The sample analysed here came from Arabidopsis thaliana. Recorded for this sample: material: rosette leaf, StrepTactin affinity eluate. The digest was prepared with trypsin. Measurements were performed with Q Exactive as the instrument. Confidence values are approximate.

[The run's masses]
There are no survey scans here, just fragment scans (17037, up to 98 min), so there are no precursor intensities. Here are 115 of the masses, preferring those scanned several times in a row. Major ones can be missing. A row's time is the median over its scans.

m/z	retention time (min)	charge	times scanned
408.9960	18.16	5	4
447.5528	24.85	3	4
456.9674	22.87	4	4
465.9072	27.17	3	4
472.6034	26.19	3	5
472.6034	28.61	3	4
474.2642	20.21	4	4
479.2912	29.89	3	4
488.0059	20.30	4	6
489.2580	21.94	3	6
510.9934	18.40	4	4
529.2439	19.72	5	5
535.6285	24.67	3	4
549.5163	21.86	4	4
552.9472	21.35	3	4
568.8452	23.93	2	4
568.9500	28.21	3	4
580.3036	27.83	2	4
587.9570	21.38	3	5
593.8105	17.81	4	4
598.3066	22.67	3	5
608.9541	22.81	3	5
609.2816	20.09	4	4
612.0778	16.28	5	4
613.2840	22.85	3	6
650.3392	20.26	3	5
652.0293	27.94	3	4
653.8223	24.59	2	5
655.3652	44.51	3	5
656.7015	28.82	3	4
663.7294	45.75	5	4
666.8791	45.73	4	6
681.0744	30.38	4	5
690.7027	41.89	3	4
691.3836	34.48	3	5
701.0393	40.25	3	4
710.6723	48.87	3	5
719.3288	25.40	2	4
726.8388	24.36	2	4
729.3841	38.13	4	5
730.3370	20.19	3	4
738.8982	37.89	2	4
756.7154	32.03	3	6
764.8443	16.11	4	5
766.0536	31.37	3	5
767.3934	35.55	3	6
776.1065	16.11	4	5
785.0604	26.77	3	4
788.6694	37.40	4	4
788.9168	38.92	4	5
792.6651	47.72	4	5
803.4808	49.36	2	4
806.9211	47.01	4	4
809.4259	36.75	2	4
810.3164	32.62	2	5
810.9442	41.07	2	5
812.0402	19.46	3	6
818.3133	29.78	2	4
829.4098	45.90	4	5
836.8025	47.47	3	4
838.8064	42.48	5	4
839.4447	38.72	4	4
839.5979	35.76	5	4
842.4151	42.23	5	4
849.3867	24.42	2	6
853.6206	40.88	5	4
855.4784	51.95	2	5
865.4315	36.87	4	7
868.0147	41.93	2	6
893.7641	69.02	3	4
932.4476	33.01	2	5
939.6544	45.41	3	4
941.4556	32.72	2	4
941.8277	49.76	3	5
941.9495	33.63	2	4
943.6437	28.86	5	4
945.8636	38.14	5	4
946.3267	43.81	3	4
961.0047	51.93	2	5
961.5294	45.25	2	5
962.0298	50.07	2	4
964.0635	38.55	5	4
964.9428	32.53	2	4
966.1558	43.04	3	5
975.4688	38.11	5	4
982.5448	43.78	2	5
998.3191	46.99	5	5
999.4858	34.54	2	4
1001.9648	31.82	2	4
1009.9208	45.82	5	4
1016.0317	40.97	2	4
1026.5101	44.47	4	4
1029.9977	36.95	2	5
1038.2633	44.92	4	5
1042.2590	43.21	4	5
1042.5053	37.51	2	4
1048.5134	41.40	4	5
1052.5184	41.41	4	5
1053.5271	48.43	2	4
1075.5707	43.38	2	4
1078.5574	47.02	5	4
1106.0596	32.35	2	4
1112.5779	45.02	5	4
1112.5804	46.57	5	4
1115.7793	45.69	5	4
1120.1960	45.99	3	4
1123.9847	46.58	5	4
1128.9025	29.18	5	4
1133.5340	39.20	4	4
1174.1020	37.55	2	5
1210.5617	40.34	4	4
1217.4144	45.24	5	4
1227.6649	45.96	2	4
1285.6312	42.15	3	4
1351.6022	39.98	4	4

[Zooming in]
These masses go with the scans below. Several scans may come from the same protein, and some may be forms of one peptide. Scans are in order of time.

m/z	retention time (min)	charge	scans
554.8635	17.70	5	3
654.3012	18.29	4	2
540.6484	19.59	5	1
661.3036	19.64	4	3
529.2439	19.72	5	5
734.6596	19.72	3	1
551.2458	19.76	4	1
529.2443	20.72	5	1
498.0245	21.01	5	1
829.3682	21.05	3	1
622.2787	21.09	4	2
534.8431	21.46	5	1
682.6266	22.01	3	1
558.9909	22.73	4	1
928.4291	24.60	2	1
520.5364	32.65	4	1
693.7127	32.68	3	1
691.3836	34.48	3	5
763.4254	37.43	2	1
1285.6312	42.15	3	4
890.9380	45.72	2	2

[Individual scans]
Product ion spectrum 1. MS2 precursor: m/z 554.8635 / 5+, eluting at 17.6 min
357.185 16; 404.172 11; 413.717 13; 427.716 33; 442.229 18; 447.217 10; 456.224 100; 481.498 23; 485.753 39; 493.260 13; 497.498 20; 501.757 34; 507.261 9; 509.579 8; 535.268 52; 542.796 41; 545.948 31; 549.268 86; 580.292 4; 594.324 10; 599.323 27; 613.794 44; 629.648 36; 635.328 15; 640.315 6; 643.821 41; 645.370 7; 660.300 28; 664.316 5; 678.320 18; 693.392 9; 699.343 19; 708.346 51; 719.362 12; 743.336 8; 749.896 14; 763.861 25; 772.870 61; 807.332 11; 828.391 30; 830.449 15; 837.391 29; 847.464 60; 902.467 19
First choice: RRPGGGSGEGWEEESTNHPYHFRK
Est. probability: 90%
Matched peaks: 427.716 = b9^2 | 447.217 = b10-18^2 | 456.224 = b10^2 | 549.268 = b11^2 | 613.794 = b12^2 | 643.821 = y10^2 | 678.320 = b13^2 | 699.343 = y11-18^2 | 708.346 = y11^2 | 763.861 = y12-18^2 | 772.870 = y12^2 | 828.391 = y13-18^2 | 837.391 = y13^2 | 847.464 = y6

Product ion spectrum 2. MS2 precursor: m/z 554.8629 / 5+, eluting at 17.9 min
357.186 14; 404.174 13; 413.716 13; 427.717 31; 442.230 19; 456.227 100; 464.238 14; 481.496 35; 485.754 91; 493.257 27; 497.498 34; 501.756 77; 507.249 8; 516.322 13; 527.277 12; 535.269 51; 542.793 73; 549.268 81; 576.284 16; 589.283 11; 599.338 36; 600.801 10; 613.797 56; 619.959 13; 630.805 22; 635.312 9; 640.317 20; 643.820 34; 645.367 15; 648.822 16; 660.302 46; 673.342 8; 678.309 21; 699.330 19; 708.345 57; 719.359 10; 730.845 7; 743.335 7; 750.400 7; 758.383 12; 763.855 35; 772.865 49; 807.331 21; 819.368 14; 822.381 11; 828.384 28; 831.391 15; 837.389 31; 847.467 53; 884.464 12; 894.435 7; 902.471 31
Same precursor as scan 1 and at about the same time. Recurring here: scan 1's b11^2, b12^2, b13^2, y6, y10^2, y11^2, y12^2 and y13^2.
First choice: RRPGGGSGEGWEEESTNHPYHFRK
Est. probability: 90%
Matched peaks: 427.717 = b9^2 | 456.227 = b10^2 | 549.268 = b11^2 | 613.797 = b12^2 | 635.312 = y10-17^2 | 643.820 = y10^2 | 678.309 = b13^2 | 708.345 = y11^2 | 750.400 = y5 | 763.855 = y12-18^2 | 772.865 = y12^2 | 828.384 = y13-18^2 | 837.389 = y13^2 | 847.467 = y6

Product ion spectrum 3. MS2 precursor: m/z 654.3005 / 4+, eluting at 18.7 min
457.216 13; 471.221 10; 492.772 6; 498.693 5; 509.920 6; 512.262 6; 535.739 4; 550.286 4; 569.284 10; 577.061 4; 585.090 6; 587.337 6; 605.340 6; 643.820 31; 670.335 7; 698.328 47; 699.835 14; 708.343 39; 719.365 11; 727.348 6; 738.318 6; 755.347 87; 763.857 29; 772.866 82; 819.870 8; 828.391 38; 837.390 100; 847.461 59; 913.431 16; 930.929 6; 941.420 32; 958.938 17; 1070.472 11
Relative to scan 2, the neutral mass is about 156.11 Da lighter. Recurring here: scan 2's y6, y10^2, y11^2, y12^2 and y13^2. Moved by the same mass, divided by the ion's charge: that scan's b11^2 to 471.221 (b10^2 here), b12^2 to 535.739 (b11^2 here).
First choice: RPGGGSGEGWEEESTNHPYHFRK
Est. probability: 90%
Matched peaks: 471.221 = b10^2 | 512.262 = b6 | 535.739 = b11^2 | 569.284 = b7 | 587.337 = y4 | 643.820 = y10^2 | 698.328 = b8 | 699.835 = y11-17^2 | 708.343 = y11^2 | 727.348 = a9 | 738.318 = b9-17 | 755.347 = b9 | 763.857 = y12-18^2 | 772.866 = y12^2 | 828.391 = y13-18^2 | 837.390 = y13^2 | 847.461 = y6 | 913.431 = a10 | 941.420 = b10 | 958.938 = y15^2 | 1070.472 = b11

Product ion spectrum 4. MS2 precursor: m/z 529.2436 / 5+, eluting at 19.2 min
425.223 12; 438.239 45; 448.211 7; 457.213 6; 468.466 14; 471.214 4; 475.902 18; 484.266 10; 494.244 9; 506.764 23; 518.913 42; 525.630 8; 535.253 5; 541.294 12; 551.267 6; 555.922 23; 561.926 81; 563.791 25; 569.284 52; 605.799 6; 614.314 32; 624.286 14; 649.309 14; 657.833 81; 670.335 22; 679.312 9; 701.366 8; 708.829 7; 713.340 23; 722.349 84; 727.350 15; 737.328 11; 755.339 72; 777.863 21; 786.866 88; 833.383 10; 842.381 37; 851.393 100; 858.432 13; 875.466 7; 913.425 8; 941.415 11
First choice: unknown

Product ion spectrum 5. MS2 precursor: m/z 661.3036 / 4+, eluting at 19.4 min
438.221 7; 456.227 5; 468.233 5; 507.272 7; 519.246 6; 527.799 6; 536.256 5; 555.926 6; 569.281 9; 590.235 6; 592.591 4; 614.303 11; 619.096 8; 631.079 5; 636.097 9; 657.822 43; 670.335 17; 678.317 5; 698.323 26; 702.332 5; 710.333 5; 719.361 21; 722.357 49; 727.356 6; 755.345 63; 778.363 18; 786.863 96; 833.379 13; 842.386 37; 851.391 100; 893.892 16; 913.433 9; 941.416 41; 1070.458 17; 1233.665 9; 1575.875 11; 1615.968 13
First choice: RPGGGSGEGWEEEST(fo)NHPYHFRK
Est. probability: 25%
Not ruled out: RPGGGSGEGWEEES(fo)TNHPYHFRK (10%)
The peaks do not settle the modification site.
Matched peaks for the leading candidate: 569.281 = b7 | 614.303 = y9^2 | 657.822 = y10^2 | 698.323 = b8 | 755.345 = b9 | 786.863 = y12^2 | 842.386 = y13-18^2 | 851.391 = y13^2 | 913.433 = a10 | 941.416 = b10 | 1070.458 = b11

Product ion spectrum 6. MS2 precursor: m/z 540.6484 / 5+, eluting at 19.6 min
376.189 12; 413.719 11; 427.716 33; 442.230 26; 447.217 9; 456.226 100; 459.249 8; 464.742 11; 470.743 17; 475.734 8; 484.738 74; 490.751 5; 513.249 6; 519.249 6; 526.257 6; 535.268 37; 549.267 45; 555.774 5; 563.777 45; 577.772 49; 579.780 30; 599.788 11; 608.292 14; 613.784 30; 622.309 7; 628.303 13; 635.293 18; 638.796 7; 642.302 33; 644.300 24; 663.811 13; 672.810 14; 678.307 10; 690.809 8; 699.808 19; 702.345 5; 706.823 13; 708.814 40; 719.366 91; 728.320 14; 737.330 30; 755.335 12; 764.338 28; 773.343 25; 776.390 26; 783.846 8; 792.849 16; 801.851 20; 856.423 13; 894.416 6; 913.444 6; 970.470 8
First choice: RRPGGGSGEGWEE(cam)ESTNHPYHFR
Est. probability: 20%
Not ruled out: RRPGGGSGEGWE(cam)EESTNHPYHFR (15%); RRPGGGSGE(cam)GWEEESTNHPYHFR (15%); (cam)-RRPGGGSGEGWEEESTNHPYHFR (10%)
The peaks do not settle the modification site.
Matched peaks for the leading candidate: 427.716 = b9^2 | 447.217 = b10-18^2 | 456.226 = b10^2 | 459.249 = y3 | 549.267 = b11^2 | 579.780 = y9^2 | 613.784 = b12^2 | 622.309 = y4 | 635.293 = y10-18^2 | 644.300 = y10^2 | 702.345 = y5-17 | 706.823 = b13^2 | 719.366 = y5 | 728.320 = y11-18^2 | 737.330 = y11^2 | 792.849 = y12-18^2 | 801.851 = y12^2 | 856.423 = y6 | 894.416 = b10-17 | 970.470 = y7

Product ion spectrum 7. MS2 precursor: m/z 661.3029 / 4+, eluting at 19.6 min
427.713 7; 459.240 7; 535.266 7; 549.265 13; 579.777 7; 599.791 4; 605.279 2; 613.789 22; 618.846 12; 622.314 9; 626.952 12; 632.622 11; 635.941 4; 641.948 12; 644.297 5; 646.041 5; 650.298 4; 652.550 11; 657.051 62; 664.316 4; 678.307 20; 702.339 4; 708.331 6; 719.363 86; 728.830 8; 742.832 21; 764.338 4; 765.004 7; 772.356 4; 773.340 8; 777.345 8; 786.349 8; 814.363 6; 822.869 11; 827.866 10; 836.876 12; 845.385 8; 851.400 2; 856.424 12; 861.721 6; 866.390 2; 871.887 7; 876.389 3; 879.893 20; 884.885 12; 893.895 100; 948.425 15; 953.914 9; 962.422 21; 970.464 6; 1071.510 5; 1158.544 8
Relative to scan 2, the neutral mass is about 128.10 Da lighter. Recurring here: scan 2's b9^2, b11^2, b12^2 and b13^2. Moved by the same mass, divided by the ion's charge: that scan's y5 to 622.314 (y4 here), y6 to 719.363 (y5 here), y10^2 to 579.777 (y9^2 here), y11^2 to 644.297 (y10^2 here), y13^2 to 773.340 (y12^2 here).
First choice: RRPGGGSGEGWEEESTNHPYHFR
Est. probability: 99%
Matched peaks: 427.713 = b9^2 | 459.240 = y3 | 549.265 = b11^2 | 579.777 = y9^2 | 605.279 = y4-17 | 613.789 = b12^2 | 622.314 = y4 | 641.948 = b18^3 | 644.297 = y10^2 | 657.051 = parent-17^4 | 678.307 = b13^2 | 702.339 = y5-17 | 719.363 = y5 | 742.832 = b14^2 | 764.338 = y12-18^2 | 773.340 = y12^2 | 777.345 = y21^3 | 786.349 = b15^2 | 827.866 = b16-18^2 | 836.876 = b16^2 | 856.424 = y6 | 866.390 = y13^2 | 884.885 = b17-18^2 | 893.895 = b17^2 | 953.914 = b18-17^2 | 962.422 = b18^2 | 970.464 = y7 | 1071.510 = y8 | 1158.544 = y9

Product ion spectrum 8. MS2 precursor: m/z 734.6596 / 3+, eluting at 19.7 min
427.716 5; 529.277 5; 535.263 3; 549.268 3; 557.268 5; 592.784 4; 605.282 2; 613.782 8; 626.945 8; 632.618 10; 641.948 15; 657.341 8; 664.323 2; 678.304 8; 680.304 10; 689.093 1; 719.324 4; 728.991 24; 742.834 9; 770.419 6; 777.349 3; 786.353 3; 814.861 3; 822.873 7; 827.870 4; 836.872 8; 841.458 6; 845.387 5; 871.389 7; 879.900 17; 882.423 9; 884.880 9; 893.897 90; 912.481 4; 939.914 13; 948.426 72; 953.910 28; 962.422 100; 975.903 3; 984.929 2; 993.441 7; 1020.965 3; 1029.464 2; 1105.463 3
Relative to scan 7, this peptide measures about 440.23 Da lighter. The peaks in common include scan 7's b11^2, b12^2, b13^2, b14^2, b15^2, b16^2, b17^2 and b18^2.
First choice: RRPGGGSGEGWEEESTNHPY
Est. probability: 90%
Matched peaks: 427.716 = b9^2 | 549.268 = b11^2 | 605.282 = b12-17^2 | 613.782 = b12^2 | 678.304 = b13^2 | 728.991 = parent-17^3 | 742.834 = b14^2 | 777.349 = b15-18^2 | 786.353 = b15^2 | 827.870 = b16-18^2 | 836.872 = b16^2 | 884.880 = b17-18^2 | 893.897 = b17^2 | 953.910 = b18-17^2 | 962.422 = b18^2 | 1105.463 = y9

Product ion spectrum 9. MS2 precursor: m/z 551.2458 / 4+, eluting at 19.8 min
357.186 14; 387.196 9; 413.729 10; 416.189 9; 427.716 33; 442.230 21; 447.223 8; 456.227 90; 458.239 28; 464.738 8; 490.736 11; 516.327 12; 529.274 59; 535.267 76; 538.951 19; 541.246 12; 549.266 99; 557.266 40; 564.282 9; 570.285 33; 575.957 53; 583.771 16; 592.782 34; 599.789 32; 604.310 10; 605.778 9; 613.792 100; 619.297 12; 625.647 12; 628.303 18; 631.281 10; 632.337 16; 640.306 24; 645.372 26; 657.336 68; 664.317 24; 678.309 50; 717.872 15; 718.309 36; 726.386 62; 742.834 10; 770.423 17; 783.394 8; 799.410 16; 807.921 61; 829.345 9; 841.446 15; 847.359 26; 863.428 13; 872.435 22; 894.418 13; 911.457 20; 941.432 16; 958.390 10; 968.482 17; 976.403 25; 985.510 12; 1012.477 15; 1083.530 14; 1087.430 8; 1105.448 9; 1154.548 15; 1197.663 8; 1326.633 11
Same neutral mass as scan 8, at another charge and at about the same time. Shared peaks include that scan's b9^2, b11^2, b12^2, b13^2, b14^2 and y9.
First choice: RRPGGGSGEGWEEESTNHPY
Est. probability: 90%
Matched peaks: 416.189 = y3 | 427.716 = b9^2 | 447.223 = b10-18^2 | 456.227 = b10^2 | 549.266 = b11^2 | 613.792 = b12^2 | 631.281 = y5 | 678.309 = b13^2 | 718.309 = y6 | 742.834 = b14^2 | 829.345 = y7-18 | 847.359 = y7 | 894.418 = b10-17 | 911.457 = b10 | 958.390 = y8-18 | 976.403 = y8 | 1087.430 = y9-18 | 1105.448 = y9

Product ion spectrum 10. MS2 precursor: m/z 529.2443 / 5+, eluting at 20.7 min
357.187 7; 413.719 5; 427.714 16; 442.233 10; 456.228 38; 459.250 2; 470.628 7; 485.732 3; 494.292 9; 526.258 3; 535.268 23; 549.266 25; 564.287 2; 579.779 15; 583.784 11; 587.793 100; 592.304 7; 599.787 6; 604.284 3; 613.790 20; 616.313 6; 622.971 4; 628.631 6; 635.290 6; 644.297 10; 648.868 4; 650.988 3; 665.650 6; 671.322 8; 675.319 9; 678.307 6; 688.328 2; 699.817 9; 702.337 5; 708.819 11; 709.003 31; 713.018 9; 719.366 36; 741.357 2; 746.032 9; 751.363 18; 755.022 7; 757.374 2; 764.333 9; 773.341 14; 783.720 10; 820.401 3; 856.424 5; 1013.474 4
The same neutral mass as scan 7, in a different charge state. Shared peaks include scan 7's b12^2, b13^2, y3, y5, y6, y9^2, y10^2 and y12^2.
First choice: RRPGGGSGEGWEEESTNHPYHFR
Est. probability: 90%
Matched peaks: 427.714 = b9^2 | 456.228 = b10^2 | 459.250 = y3 | 485.732 = y7^2 | 549.266 = b11^2 | 579.779 = y9^2 | 613.790 = b12^2 | 635.290 = y10-18^2 | 644.297 = y10^2 | 678.307 = b13^2 | 699.817 = y11-18^2 | 702.337 = y5-17 | 708.819 = y11^2 | 719.366 = y5 | 764.333 = y12-18^2 | 773.341 = y12^2 | 856.424 = y6

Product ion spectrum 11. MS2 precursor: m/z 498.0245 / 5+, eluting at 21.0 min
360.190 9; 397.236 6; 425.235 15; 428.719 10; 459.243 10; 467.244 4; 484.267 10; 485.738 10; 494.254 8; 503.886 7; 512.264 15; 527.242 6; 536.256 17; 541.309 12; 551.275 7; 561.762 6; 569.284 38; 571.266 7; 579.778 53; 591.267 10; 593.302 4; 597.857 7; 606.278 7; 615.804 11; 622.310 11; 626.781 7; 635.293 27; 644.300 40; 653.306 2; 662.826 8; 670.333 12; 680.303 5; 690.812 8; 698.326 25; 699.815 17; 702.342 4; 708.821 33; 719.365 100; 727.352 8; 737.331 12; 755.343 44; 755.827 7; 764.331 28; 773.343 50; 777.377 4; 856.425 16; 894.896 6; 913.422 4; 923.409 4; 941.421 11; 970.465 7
Against scan 3, this peptide measures about 128.09 Da lighter. Shared peaks include scan 3's b6, b7, b8, b9 and b10. Moved by the same mass, divided by the ion's charge: that scan's y4 to 459.243 (y3 here), y6 to 719.365 (y5 here), y10^2 to 579.778 (y9^2 here), y11^2 to 644.300 (y10^2 here), y12^2 to 708.821 (y11^2 here).
First choice: RPGGGSGEGWEEESTNHPYHFR
Est. probability: 99%
Matched peaks: 360.190 = y5^2 | 428.719 = y6^2 | 459.243 = y3 | 484.267 = a6 | 485.738 = y7^2 | 494.254 = b6-18 | 512.264 = b6 | 536.256 = y8^2 | 551.275 = b7-18 | 569.284 = b7 | 571.266 = y9-17^2 | 579.778 = y9^2 | 622.310 = y4 | 635.293 = y10-18^2 | 644.300 = y10^2 | 670.333 = a8 | 680.303 = b8-18 | 698.326 = b8 | 699.815 = y11-18^2 | 702.342 = y5-17 | 708.821 = y11^2 | 719.365 = y5 | 727.352 = a9 | 737.331 = b9-18 | 755.343 = b9 | 764.331 = y12-18^2 | 773.343 = y12^2 | 856.425 = y6 | 894.896 = y14^2 | 923.409 = b10-18 | 941.421 = b10 | 970.465 = y7

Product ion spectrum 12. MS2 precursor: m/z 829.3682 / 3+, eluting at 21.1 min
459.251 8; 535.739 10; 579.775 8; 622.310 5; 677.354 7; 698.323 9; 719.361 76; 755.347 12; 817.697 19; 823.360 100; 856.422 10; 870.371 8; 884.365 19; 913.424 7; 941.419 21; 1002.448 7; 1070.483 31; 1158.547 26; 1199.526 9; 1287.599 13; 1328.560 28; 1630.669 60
The same neutral mass as scan 11, in a different charge state and at about the same time. The peaks in common include scan 11's b8, b9, b10, y3, y4, y5, y6 and y9^2.
First choice: RPGGGSGEGWEEESTNHPYHFR
Est. probability: 90%
Matched peaks: 459.251 = y3 | 535.739 = b11^2 | 579.775 = y9^2 | 622.310 = y4 | 698.323 = b8 | 719.361 = y5 | 755.347 = b9 | 823.360 = parent-18^3 | 856.422 = y6 | 884.365 = b17^2 | 913.424 = a10 | 941.419 = b10 | 1070.483 = b11 | 1158.547 = y9 | 1199.526 = b12 | 1287.599 = y10 | 1328.560 = b13 | 1630.669 = b16

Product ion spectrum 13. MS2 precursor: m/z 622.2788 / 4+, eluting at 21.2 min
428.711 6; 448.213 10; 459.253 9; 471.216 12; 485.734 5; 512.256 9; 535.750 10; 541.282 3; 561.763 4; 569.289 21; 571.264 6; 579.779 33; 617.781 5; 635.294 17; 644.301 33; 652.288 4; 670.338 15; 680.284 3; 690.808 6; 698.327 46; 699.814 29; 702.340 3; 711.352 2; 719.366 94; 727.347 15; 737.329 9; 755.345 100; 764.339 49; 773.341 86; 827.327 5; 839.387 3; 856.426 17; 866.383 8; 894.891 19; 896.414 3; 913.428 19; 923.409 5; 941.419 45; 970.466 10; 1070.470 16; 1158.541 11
The same neutral mass as scan 11, at another charge and at about the same time. The peaks in common include scan 11's y6, y6^2, y7, y7^2, y9^2, y10^2, y12^2 and y14^2.
First choice: RPGGGSGEGWEEESTNHPYHFR
Est. probability: 99%
Matched peaks: 428.711 = y6^2 | 459.253 = y3 | 471.216 = b10^2 | 485.734 = y7^2 | 512.256 = b6 | 541.282 = a7 | 569.289 = b7 | 571.264 = y9-17^2 | 579.779 = y9^2 | 617.781 = parent-18^4 | 635.294 = y10-18^2 | 644.301 = y10^2 | 698.327 = b8 | 699.814 = y11-18^2 | 702.340 = y5-17 | 719.366 = y5 | 727.347 = a9 | 737.329 = b9-18 | 755.345 = b9 | 764.339 = y12-18^2 | 773.341 = y12^2 | 839.387 = y6-17 | 856.426 = y6 | 866.383 = y13^2 | 894.891 = y14^2 | 913.428 = a10 | 923.409 = b10-18 | 941.419 = b10 | 970.466 = y7 | 1070.470 = b11 | 1158.541 = y9

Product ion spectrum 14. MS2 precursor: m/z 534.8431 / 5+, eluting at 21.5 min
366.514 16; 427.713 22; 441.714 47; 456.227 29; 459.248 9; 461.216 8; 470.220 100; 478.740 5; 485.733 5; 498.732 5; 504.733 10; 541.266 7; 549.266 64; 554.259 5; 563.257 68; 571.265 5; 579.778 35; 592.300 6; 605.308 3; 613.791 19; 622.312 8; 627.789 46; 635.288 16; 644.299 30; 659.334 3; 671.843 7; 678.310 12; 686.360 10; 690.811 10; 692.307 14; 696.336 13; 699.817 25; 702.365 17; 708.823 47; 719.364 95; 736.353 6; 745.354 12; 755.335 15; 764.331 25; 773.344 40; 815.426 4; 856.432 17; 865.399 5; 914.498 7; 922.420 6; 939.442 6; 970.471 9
Relative to scan 10, this peptide measures about 27.99 Da heavier. Recurring here: that scan's y3, y5, y6, y7^2, y9^2, y10^2, y11^2 and y12^2. Shifted by that mass, divided by the ion's charge: scan 10's b9^2 to 441.714, b10^2 to 470.220, b12^2 to 627.789, b13^2 to 692.307.
First choice: (fo)-RRPGGGSGEGWEEESTNHPYHFR
Est. probability: 50%
Not ruled out: RRPGGGS(fo)GEGWEEESTNHPYHFR (20%)
The peaks do not settle the modification site.
Matched peaks for the leading candidate: 441.714 = b9^2 | 459.248 = y3 | 461.216 = b10-18^2 | 470.220 = b10^2 | 485.733 = y7^2 | 554.259 = b11-18^2 | 571.265 = y9-17^2 | 579.778 = y9^2 | 592.300 = b6-17 | 622.312 = y4 | 627.789 = b12^2 | 635.288 = y10-18^2 | 644.299 = y10^2 | 692.307 = b13^2 | 699.817 = y11-18^2 | 708.823 = y11^2 | 719.364 = y5 | 736.353 = b8-17 | 764.331 = y12-18^2 | 773.344 = y12^2 | 856.432 = y6 | 865.399 = b9-17 | 922.420 = b10-17 | 939.442 = b10 | 970.471 = y7

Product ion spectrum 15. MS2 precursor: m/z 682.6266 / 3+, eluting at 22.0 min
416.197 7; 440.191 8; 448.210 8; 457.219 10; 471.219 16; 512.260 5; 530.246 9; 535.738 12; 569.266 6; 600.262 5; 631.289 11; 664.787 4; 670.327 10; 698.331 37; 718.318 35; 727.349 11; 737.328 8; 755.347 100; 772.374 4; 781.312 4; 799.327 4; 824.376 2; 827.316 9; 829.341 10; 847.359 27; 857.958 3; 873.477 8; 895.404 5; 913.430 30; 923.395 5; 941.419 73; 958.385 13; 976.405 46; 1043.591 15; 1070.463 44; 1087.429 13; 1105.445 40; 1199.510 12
Compared with scan 9, the neutral mass is about 156.10 Da lighter. Shared peaks include that scan's y3, y5, y6, y7, y8 and y9. Moved by the same mass, divided by the ion's charge: scan 9's b10 to 755.347 (b9 here), b11^2 to 471.219 (b10^2 here), b12^2 to 535.738 (b11^2 here), b13^2 to 600.262 (b12^2 here), b14^2 to 664.787 (b13^2 here).
First choice: RPGGGSGEGWEEESTNHPY
Est. probability: 99%
Matched peaks: 416.197 = y3 | 440.191 = internal STNH | 471.219 = b10^2 | 512.260 = b6 | 530.246 = y4 | 535.738 = b11^2 | 600.262 = b12^2 | 631.289 = y5 | 664.787 = b13^2 | 670.327 = a8 | 698.331 = b8 | 718.318 = y6 | 727.349 = a9 | 737.328 = b9-18 | 755.347 = b9 | 829.341 = y7-18 | 847.359 = y7 | 913.430 = a10 | 941.419 = b10 | 958.385 = y8-18 | 976.405 = y8 | 1070.463 = b11 | 1087.429 = y9-18 | 1105.445 = y9 | 1199.510 = b12

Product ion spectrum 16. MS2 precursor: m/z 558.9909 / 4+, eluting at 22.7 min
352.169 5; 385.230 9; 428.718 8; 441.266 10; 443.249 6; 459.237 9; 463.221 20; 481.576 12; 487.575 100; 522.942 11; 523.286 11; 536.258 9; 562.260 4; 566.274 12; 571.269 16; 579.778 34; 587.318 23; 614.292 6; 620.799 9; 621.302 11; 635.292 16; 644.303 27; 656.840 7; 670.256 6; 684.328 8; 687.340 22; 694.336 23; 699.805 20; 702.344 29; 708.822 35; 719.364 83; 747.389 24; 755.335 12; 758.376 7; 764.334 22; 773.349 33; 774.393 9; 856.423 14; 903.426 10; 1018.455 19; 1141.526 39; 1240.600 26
Compared with scan 12, this peptide measures about 253.15 Da lighter. Recurring here: scan 12's y5, y6 and y9^2.
First choice: GGGSGEGWEEESTNHPYHFR
Est. probability: 90%
Matched peaks: 428.718 = y6^2 | 459.237 = y3 | 536.258 = y8^2 | 571.269 = y9-17^2 | 579.778 = y9^2 | 635.292 = y10-18^2 | 644.303 = y10^2 | 670.256 = b8-18 | 699.805 = y11-18^2 | 702.344 = y5-17 | 708.822 = y11^2 | 719.364 = y5 | 764.334 = y12-18^2 | 773.349 = y12^2 | 856.423 = y6 | 1141.526 = y9-17

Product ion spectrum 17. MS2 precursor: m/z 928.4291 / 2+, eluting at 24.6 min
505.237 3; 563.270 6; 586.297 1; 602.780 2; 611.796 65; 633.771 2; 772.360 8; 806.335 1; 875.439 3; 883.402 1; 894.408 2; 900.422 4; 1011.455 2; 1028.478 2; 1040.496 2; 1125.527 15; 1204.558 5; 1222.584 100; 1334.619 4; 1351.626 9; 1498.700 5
First choice: IDEFEPPQQGEQEGPR
Est. probability: 99%
Matched peaks: 563.270 = y10^2 | 586.297 = y5 | 611.796 = y11^2 | 772.360 = y7 | 900.422 = y8 | 1011.455 = y9-17 | 1028.478 = y9 | 1125.527 = y10 | 1222.584 = y11 | 1351.626 = y12 | 1498.700 = y13

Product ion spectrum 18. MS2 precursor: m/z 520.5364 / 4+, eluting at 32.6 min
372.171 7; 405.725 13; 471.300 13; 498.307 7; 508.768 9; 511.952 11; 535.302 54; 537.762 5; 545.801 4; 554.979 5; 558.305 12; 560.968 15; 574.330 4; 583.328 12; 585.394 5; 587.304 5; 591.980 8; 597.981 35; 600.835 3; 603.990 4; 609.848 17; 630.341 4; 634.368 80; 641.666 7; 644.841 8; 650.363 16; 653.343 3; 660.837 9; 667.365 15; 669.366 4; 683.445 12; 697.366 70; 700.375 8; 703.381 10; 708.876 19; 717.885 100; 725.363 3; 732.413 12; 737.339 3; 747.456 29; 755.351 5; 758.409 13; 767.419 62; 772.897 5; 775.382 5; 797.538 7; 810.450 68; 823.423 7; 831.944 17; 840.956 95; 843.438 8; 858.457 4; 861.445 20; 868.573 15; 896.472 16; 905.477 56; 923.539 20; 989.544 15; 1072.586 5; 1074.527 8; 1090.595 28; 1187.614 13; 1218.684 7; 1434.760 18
First choice: GVIEFVTDKTKESFHITK
Est. probability: 99%
Matched peaks: 372.171 = internal SFH | 498.307 = y4 | 511.952 = y13^3 | 545.801 = b10^2 | 560.968 = y14^3 | 600.835 = b11-18^2 | 603.990 = y15^3 | 609.848 = b11^2 | 667.365 = y11^2 | 708.876 = b13-18^2 | 717.885 = b13^2 | 732.413 = y6 | 758.409 = y13-18^2 | 767.419 = y13^2 | 831.944 = y14-18^2 | 840.956 = y14^2 | 843.438 = b8-18 | 861.445 = b8 | 896.472 = y15-18^2 | 905.477 = y15^2 | 989.544 = b9 | 1072.586 = b10-18 | 1090.595 = b10 | 1218.684 = b11 | 1434.760 = b13
Likely interfering peptide: TRVPENIIVGFVGR/3 at m/z 519.64, with 535.302 = y5 | 583.328 = b5 | 634.368 = y6 | 697.366 = b6 | 747.456 = y7 | 810.450 = b7 | 923.539 = b8

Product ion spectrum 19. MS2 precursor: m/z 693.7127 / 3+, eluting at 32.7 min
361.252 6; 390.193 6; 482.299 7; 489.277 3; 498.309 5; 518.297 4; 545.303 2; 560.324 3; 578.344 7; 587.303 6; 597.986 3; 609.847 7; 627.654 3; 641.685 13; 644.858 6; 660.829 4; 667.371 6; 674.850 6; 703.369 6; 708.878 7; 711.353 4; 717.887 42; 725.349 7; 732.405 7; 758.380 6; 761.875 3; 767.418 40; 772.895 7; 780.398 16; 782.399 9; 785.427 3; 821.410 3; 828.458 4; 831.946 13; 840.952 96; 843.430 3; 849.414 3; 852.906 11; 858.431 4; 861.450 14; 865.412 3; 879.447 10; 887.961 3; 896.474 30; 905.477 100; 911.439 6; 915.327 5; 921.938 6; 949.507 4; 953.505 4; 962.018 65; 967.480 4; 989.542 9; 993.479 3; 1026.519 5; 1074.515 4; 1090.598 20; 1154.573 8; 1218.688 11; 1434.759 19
Same neutral mass as scan 18, at another charge and at about the same time. Shared peaks include that scan's b13, b13^2, y4, y6, y11^2, y13^2, y14^2 and y15^2.
First choice: GVIEFVTDKTKESFHITK
Est. probability: 99%
Matched peaks: 361.252 = y3 | 489.277 = internal VIEF | 498.309 = y4 | 609.847 = b11^2 | 641.685 = y16^3 | 667.371 = y11^2 | 708.878 = b13-18^2 | 717.887 = b13^2 | 732.405 = y6 | 767.418 = y13^2 | 782.399 = b14-18^2 | 831.946 = y14-18^2 | 840.952 = y14^2 | 843.430 = b8-18 | 861.450 = b8 | 896.474 = y15-18^2 | 905.477 = y15^2 | 953.505 = y16-17^2 | 962.018 = y16^2 | 989.542 = b9 | 1090.598 = b10 | 1218.688 = b11 | 1434.759 = b13

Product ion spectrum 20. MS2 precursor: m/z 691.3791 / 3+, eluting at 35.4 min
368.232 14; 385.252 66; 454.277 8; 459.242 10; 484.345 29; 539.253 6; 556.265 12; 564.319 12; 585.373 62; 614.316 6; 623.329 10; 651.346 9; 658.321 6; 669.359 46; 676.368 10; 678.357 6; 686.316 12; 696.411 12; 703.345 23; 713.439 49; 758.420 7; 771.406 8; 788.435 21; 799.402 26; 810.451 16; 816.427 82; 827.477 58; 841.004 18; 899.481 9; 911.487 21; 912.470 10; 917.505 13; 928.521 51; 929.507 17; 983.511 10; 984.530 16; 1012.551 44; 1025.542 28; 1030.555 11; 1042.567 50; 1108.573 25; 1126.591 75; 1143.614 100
First choice: IPSGVTNFITNTNQTVPLR
Est. probability: 99%
Matched peaks: 368.232 = y3-17 | 385.252 = y3 | 585.373 = y5 | 651.346 = b7-18 | 669.359 = b7 | 696.411 = y6-17 | 713.439 = y6 | 788.435 = a8 | 799.402 = b8-17 | 810.451 = y7-17 | 816.427 = b8 | 827.477 = y7 | 928.521 = y8 | 929.507 = b9 | 1012.551 = b10-18 | 1025.542 = y9-17 | 1030.555 = b10 | 1042.567 = y9 | 1126.591 = b11-18 | 1143.614 = y10

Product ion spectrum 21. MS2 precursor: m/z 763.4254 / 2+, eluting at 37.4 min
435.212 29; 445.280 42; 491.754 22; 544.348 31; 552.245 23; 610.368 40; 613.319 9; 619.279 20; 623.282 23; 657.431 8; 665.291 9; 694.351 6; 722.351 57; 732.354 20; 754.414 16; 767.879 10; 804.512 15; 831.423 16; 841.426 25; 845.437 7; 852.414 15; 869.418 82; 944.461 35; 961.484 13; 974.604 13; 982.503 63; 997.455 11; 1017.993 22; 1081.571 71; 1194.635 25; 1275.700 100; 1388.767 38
First choice: HLDADAVFIVLQGK
Est. probability: 99%
Matched peaks: 435.212 = b8^2 | 445.280 = y4 | 491.754 = b9^2 | 544.348 = y5 | 552.245 = b5 | 623.282 = b6 | 657.431 = y6 | 694.351 = a7 | 722.351 = b7 | 754.414 = parent-18^2 | 841.426 = a8 | 869.418 = b8 | 974.604 = y9 | 982.503 = b9 | 1081.571 = b10 | 1275.700 = y12 | 1388.767 = y13

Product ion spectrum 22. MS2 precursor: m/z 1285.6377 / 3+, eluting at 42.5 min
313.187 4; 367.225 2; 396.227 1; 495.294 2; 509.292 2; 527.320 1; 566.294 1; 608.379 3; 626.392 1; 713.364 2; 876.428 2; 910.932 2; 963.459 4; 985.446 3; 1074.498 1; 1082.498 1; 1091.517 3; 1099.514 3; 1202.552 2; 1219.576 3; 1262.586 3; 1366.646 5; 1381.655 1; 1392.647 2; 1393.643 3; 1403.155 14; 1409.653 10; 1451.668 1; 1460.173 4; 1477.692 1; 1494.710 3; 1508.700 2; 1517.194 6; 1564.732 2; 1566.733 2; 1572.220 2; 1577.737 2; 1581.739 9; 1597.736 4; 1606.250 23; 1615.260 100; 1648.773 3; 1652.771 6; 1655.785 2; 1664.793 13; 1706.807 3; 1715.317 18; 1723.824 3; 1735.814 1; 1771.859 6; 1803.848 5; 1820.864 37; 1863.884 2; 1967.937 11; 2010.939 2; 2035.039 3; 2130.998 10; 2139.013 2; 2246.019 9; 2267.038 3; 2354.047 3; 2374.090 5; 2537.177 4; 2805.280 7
First choice: LAQITVPVNNPGNYKDYFPAASQFQQSYFNGFTK
Est. probability: 99%
Matched peaks: 313.187 = b3 | 527.320 = b5 | 566.294 = y5 | 608.379 = b6-18 | 626.392 = b6 | 713.364 = y6 | 876.428 = y7 | 910.932 = y16^2 | 963.459 = y8 | 1074.498 = y9-17 | 1091.517 = y9 | 1202.552 = y10-17 | 1219.576 = y10 | 1366.646 = y11 | 1403.155 = y24^2 | 1451.668 = y25-17^2 | 1460.173 = y25^2 | 1494.710 = y12 | 1517.194 = y26^2 | 1566.733 = y27^2 | 1581.739 = y13 | 1606.250 = y28-18^2 | 1615.260 = y28^2 | 1652.771 = y14 | 1655.785 = y29-18^2 | 1664.793 = y29^2 | 1715.317 = y30^2 | 1723.824 = y15 | 1771.859 = y31^2 | 1803.848 = y16-17 | 1820.864 = y16 | 1967.937 = y17 | 2035.039 = b18 | 2130.998 = y18 | 2246.019 = y19 | 2537.177 = y21 | 2805.280 = y24

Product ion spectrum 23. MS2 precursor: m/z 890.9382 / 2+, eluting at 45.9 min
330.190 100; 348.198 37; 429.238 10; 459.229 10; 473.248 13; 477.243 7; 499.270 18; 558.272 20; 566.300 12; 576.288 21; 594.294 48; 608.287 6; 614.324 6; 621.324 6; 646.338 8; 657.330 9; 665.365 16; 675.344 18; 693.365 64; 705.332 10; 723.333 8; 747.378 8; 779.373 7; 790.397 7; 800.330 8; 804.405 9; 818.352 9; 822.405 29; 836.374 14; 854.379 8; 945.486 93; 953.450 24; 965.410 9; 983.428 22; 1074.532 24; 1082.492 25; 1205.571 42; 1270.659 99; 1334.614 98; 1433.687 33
First choice: FSLVEMEPTTFFVPH
Est. probability: 99%
Matched peaks: 348.198 = b3 | 429.238 = internal SLVE | 473.248 = y8^2 | 499.270 = y4 | 594.294 = internal PTTFF | 646.338 = y5 | 693.365 = internal PTTFFV | 747.378 = y6 | 945.486 = y8 | 1074.532 = y9 | 1205.571 = y10 | 1334.614 = y11 | 1433.687 = y12

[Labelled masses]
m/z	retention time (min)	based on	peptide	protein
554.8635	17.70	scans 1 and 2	RRPGGGSGEGWEEESTNHPYHFRK	PAP85
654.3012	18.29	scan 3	RPGGGSGEGWEEESTNHPYHFRK	PAP85
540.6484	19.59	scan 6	RRPGGGSGEGWEE(cam)ESTNHPYHFR (only a guess)	PAP85, if the peptide is right
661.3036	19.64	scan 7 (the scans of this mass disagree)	RRPGGGSGEGWEEESTNHPYHFR	PAP85
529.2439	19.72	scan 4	not assigned	-
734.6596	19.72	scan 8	RRPGGGSGEGWEEESTNHPY	PAP85
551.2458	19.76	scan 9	RRPGGGSGEGWEEESTNHPY	PAP85
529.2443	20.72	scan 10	RRPGGGSGEGWEEESTNHPYHFR	PAP85
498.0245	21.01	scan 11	RPGGGSGEGWEEESTNHPYHFR	PAP85
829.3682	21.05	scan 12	RPGGGSGEGWEEESTNHPYHFR	PAP85
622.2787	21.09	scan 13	RPGGGSGEGWEEESTNHPYHFR	PAP85
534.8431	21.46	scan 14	(fo)-RRPGGGSGEGWEEESTNHPYHFR (uncertain)	PAP85, if the peptide is right
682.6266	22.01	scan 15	RPGGGSGEGWEEESTNHPY	PAP85
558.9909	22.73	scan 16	GGGSGEGWEEESTNHPYHFR	PAP85
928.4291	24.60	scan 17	IDEFEPPQQGEQEGPR	PAP85
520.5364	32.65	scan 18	GVIEFVTDKTKESFHITK	PAP85
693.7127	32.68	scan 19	GVIEFVTDKTKESFHITK	PAP85
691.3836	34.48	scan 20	IPSGVTNFITNTNQTVPLR	PAP85
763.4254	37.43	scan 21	HLDADAVFIVLQGK	PAP85
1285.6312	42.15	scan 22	LAQITVPVNNPGNYKDYFPAASQFQQSYFNGFTK	PAP85
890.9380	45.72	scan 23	FSLVEMEPTTFFVPH	PAP85

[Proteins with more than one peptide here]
- Scans 1, 2, 3, 7, 8, 9, 10, 11, 12, 13, 15, 16, 17, 18, 19, 20, 21, 22 and 23: 13 peptides of Vicilin-like seed storage protein At3g22640 (PAP85, Q9LUJ7). These scans cover residues 29-68, 104-150 and 156-208 of its 486 residues. Scans 5, 6 and 14 may belong here too.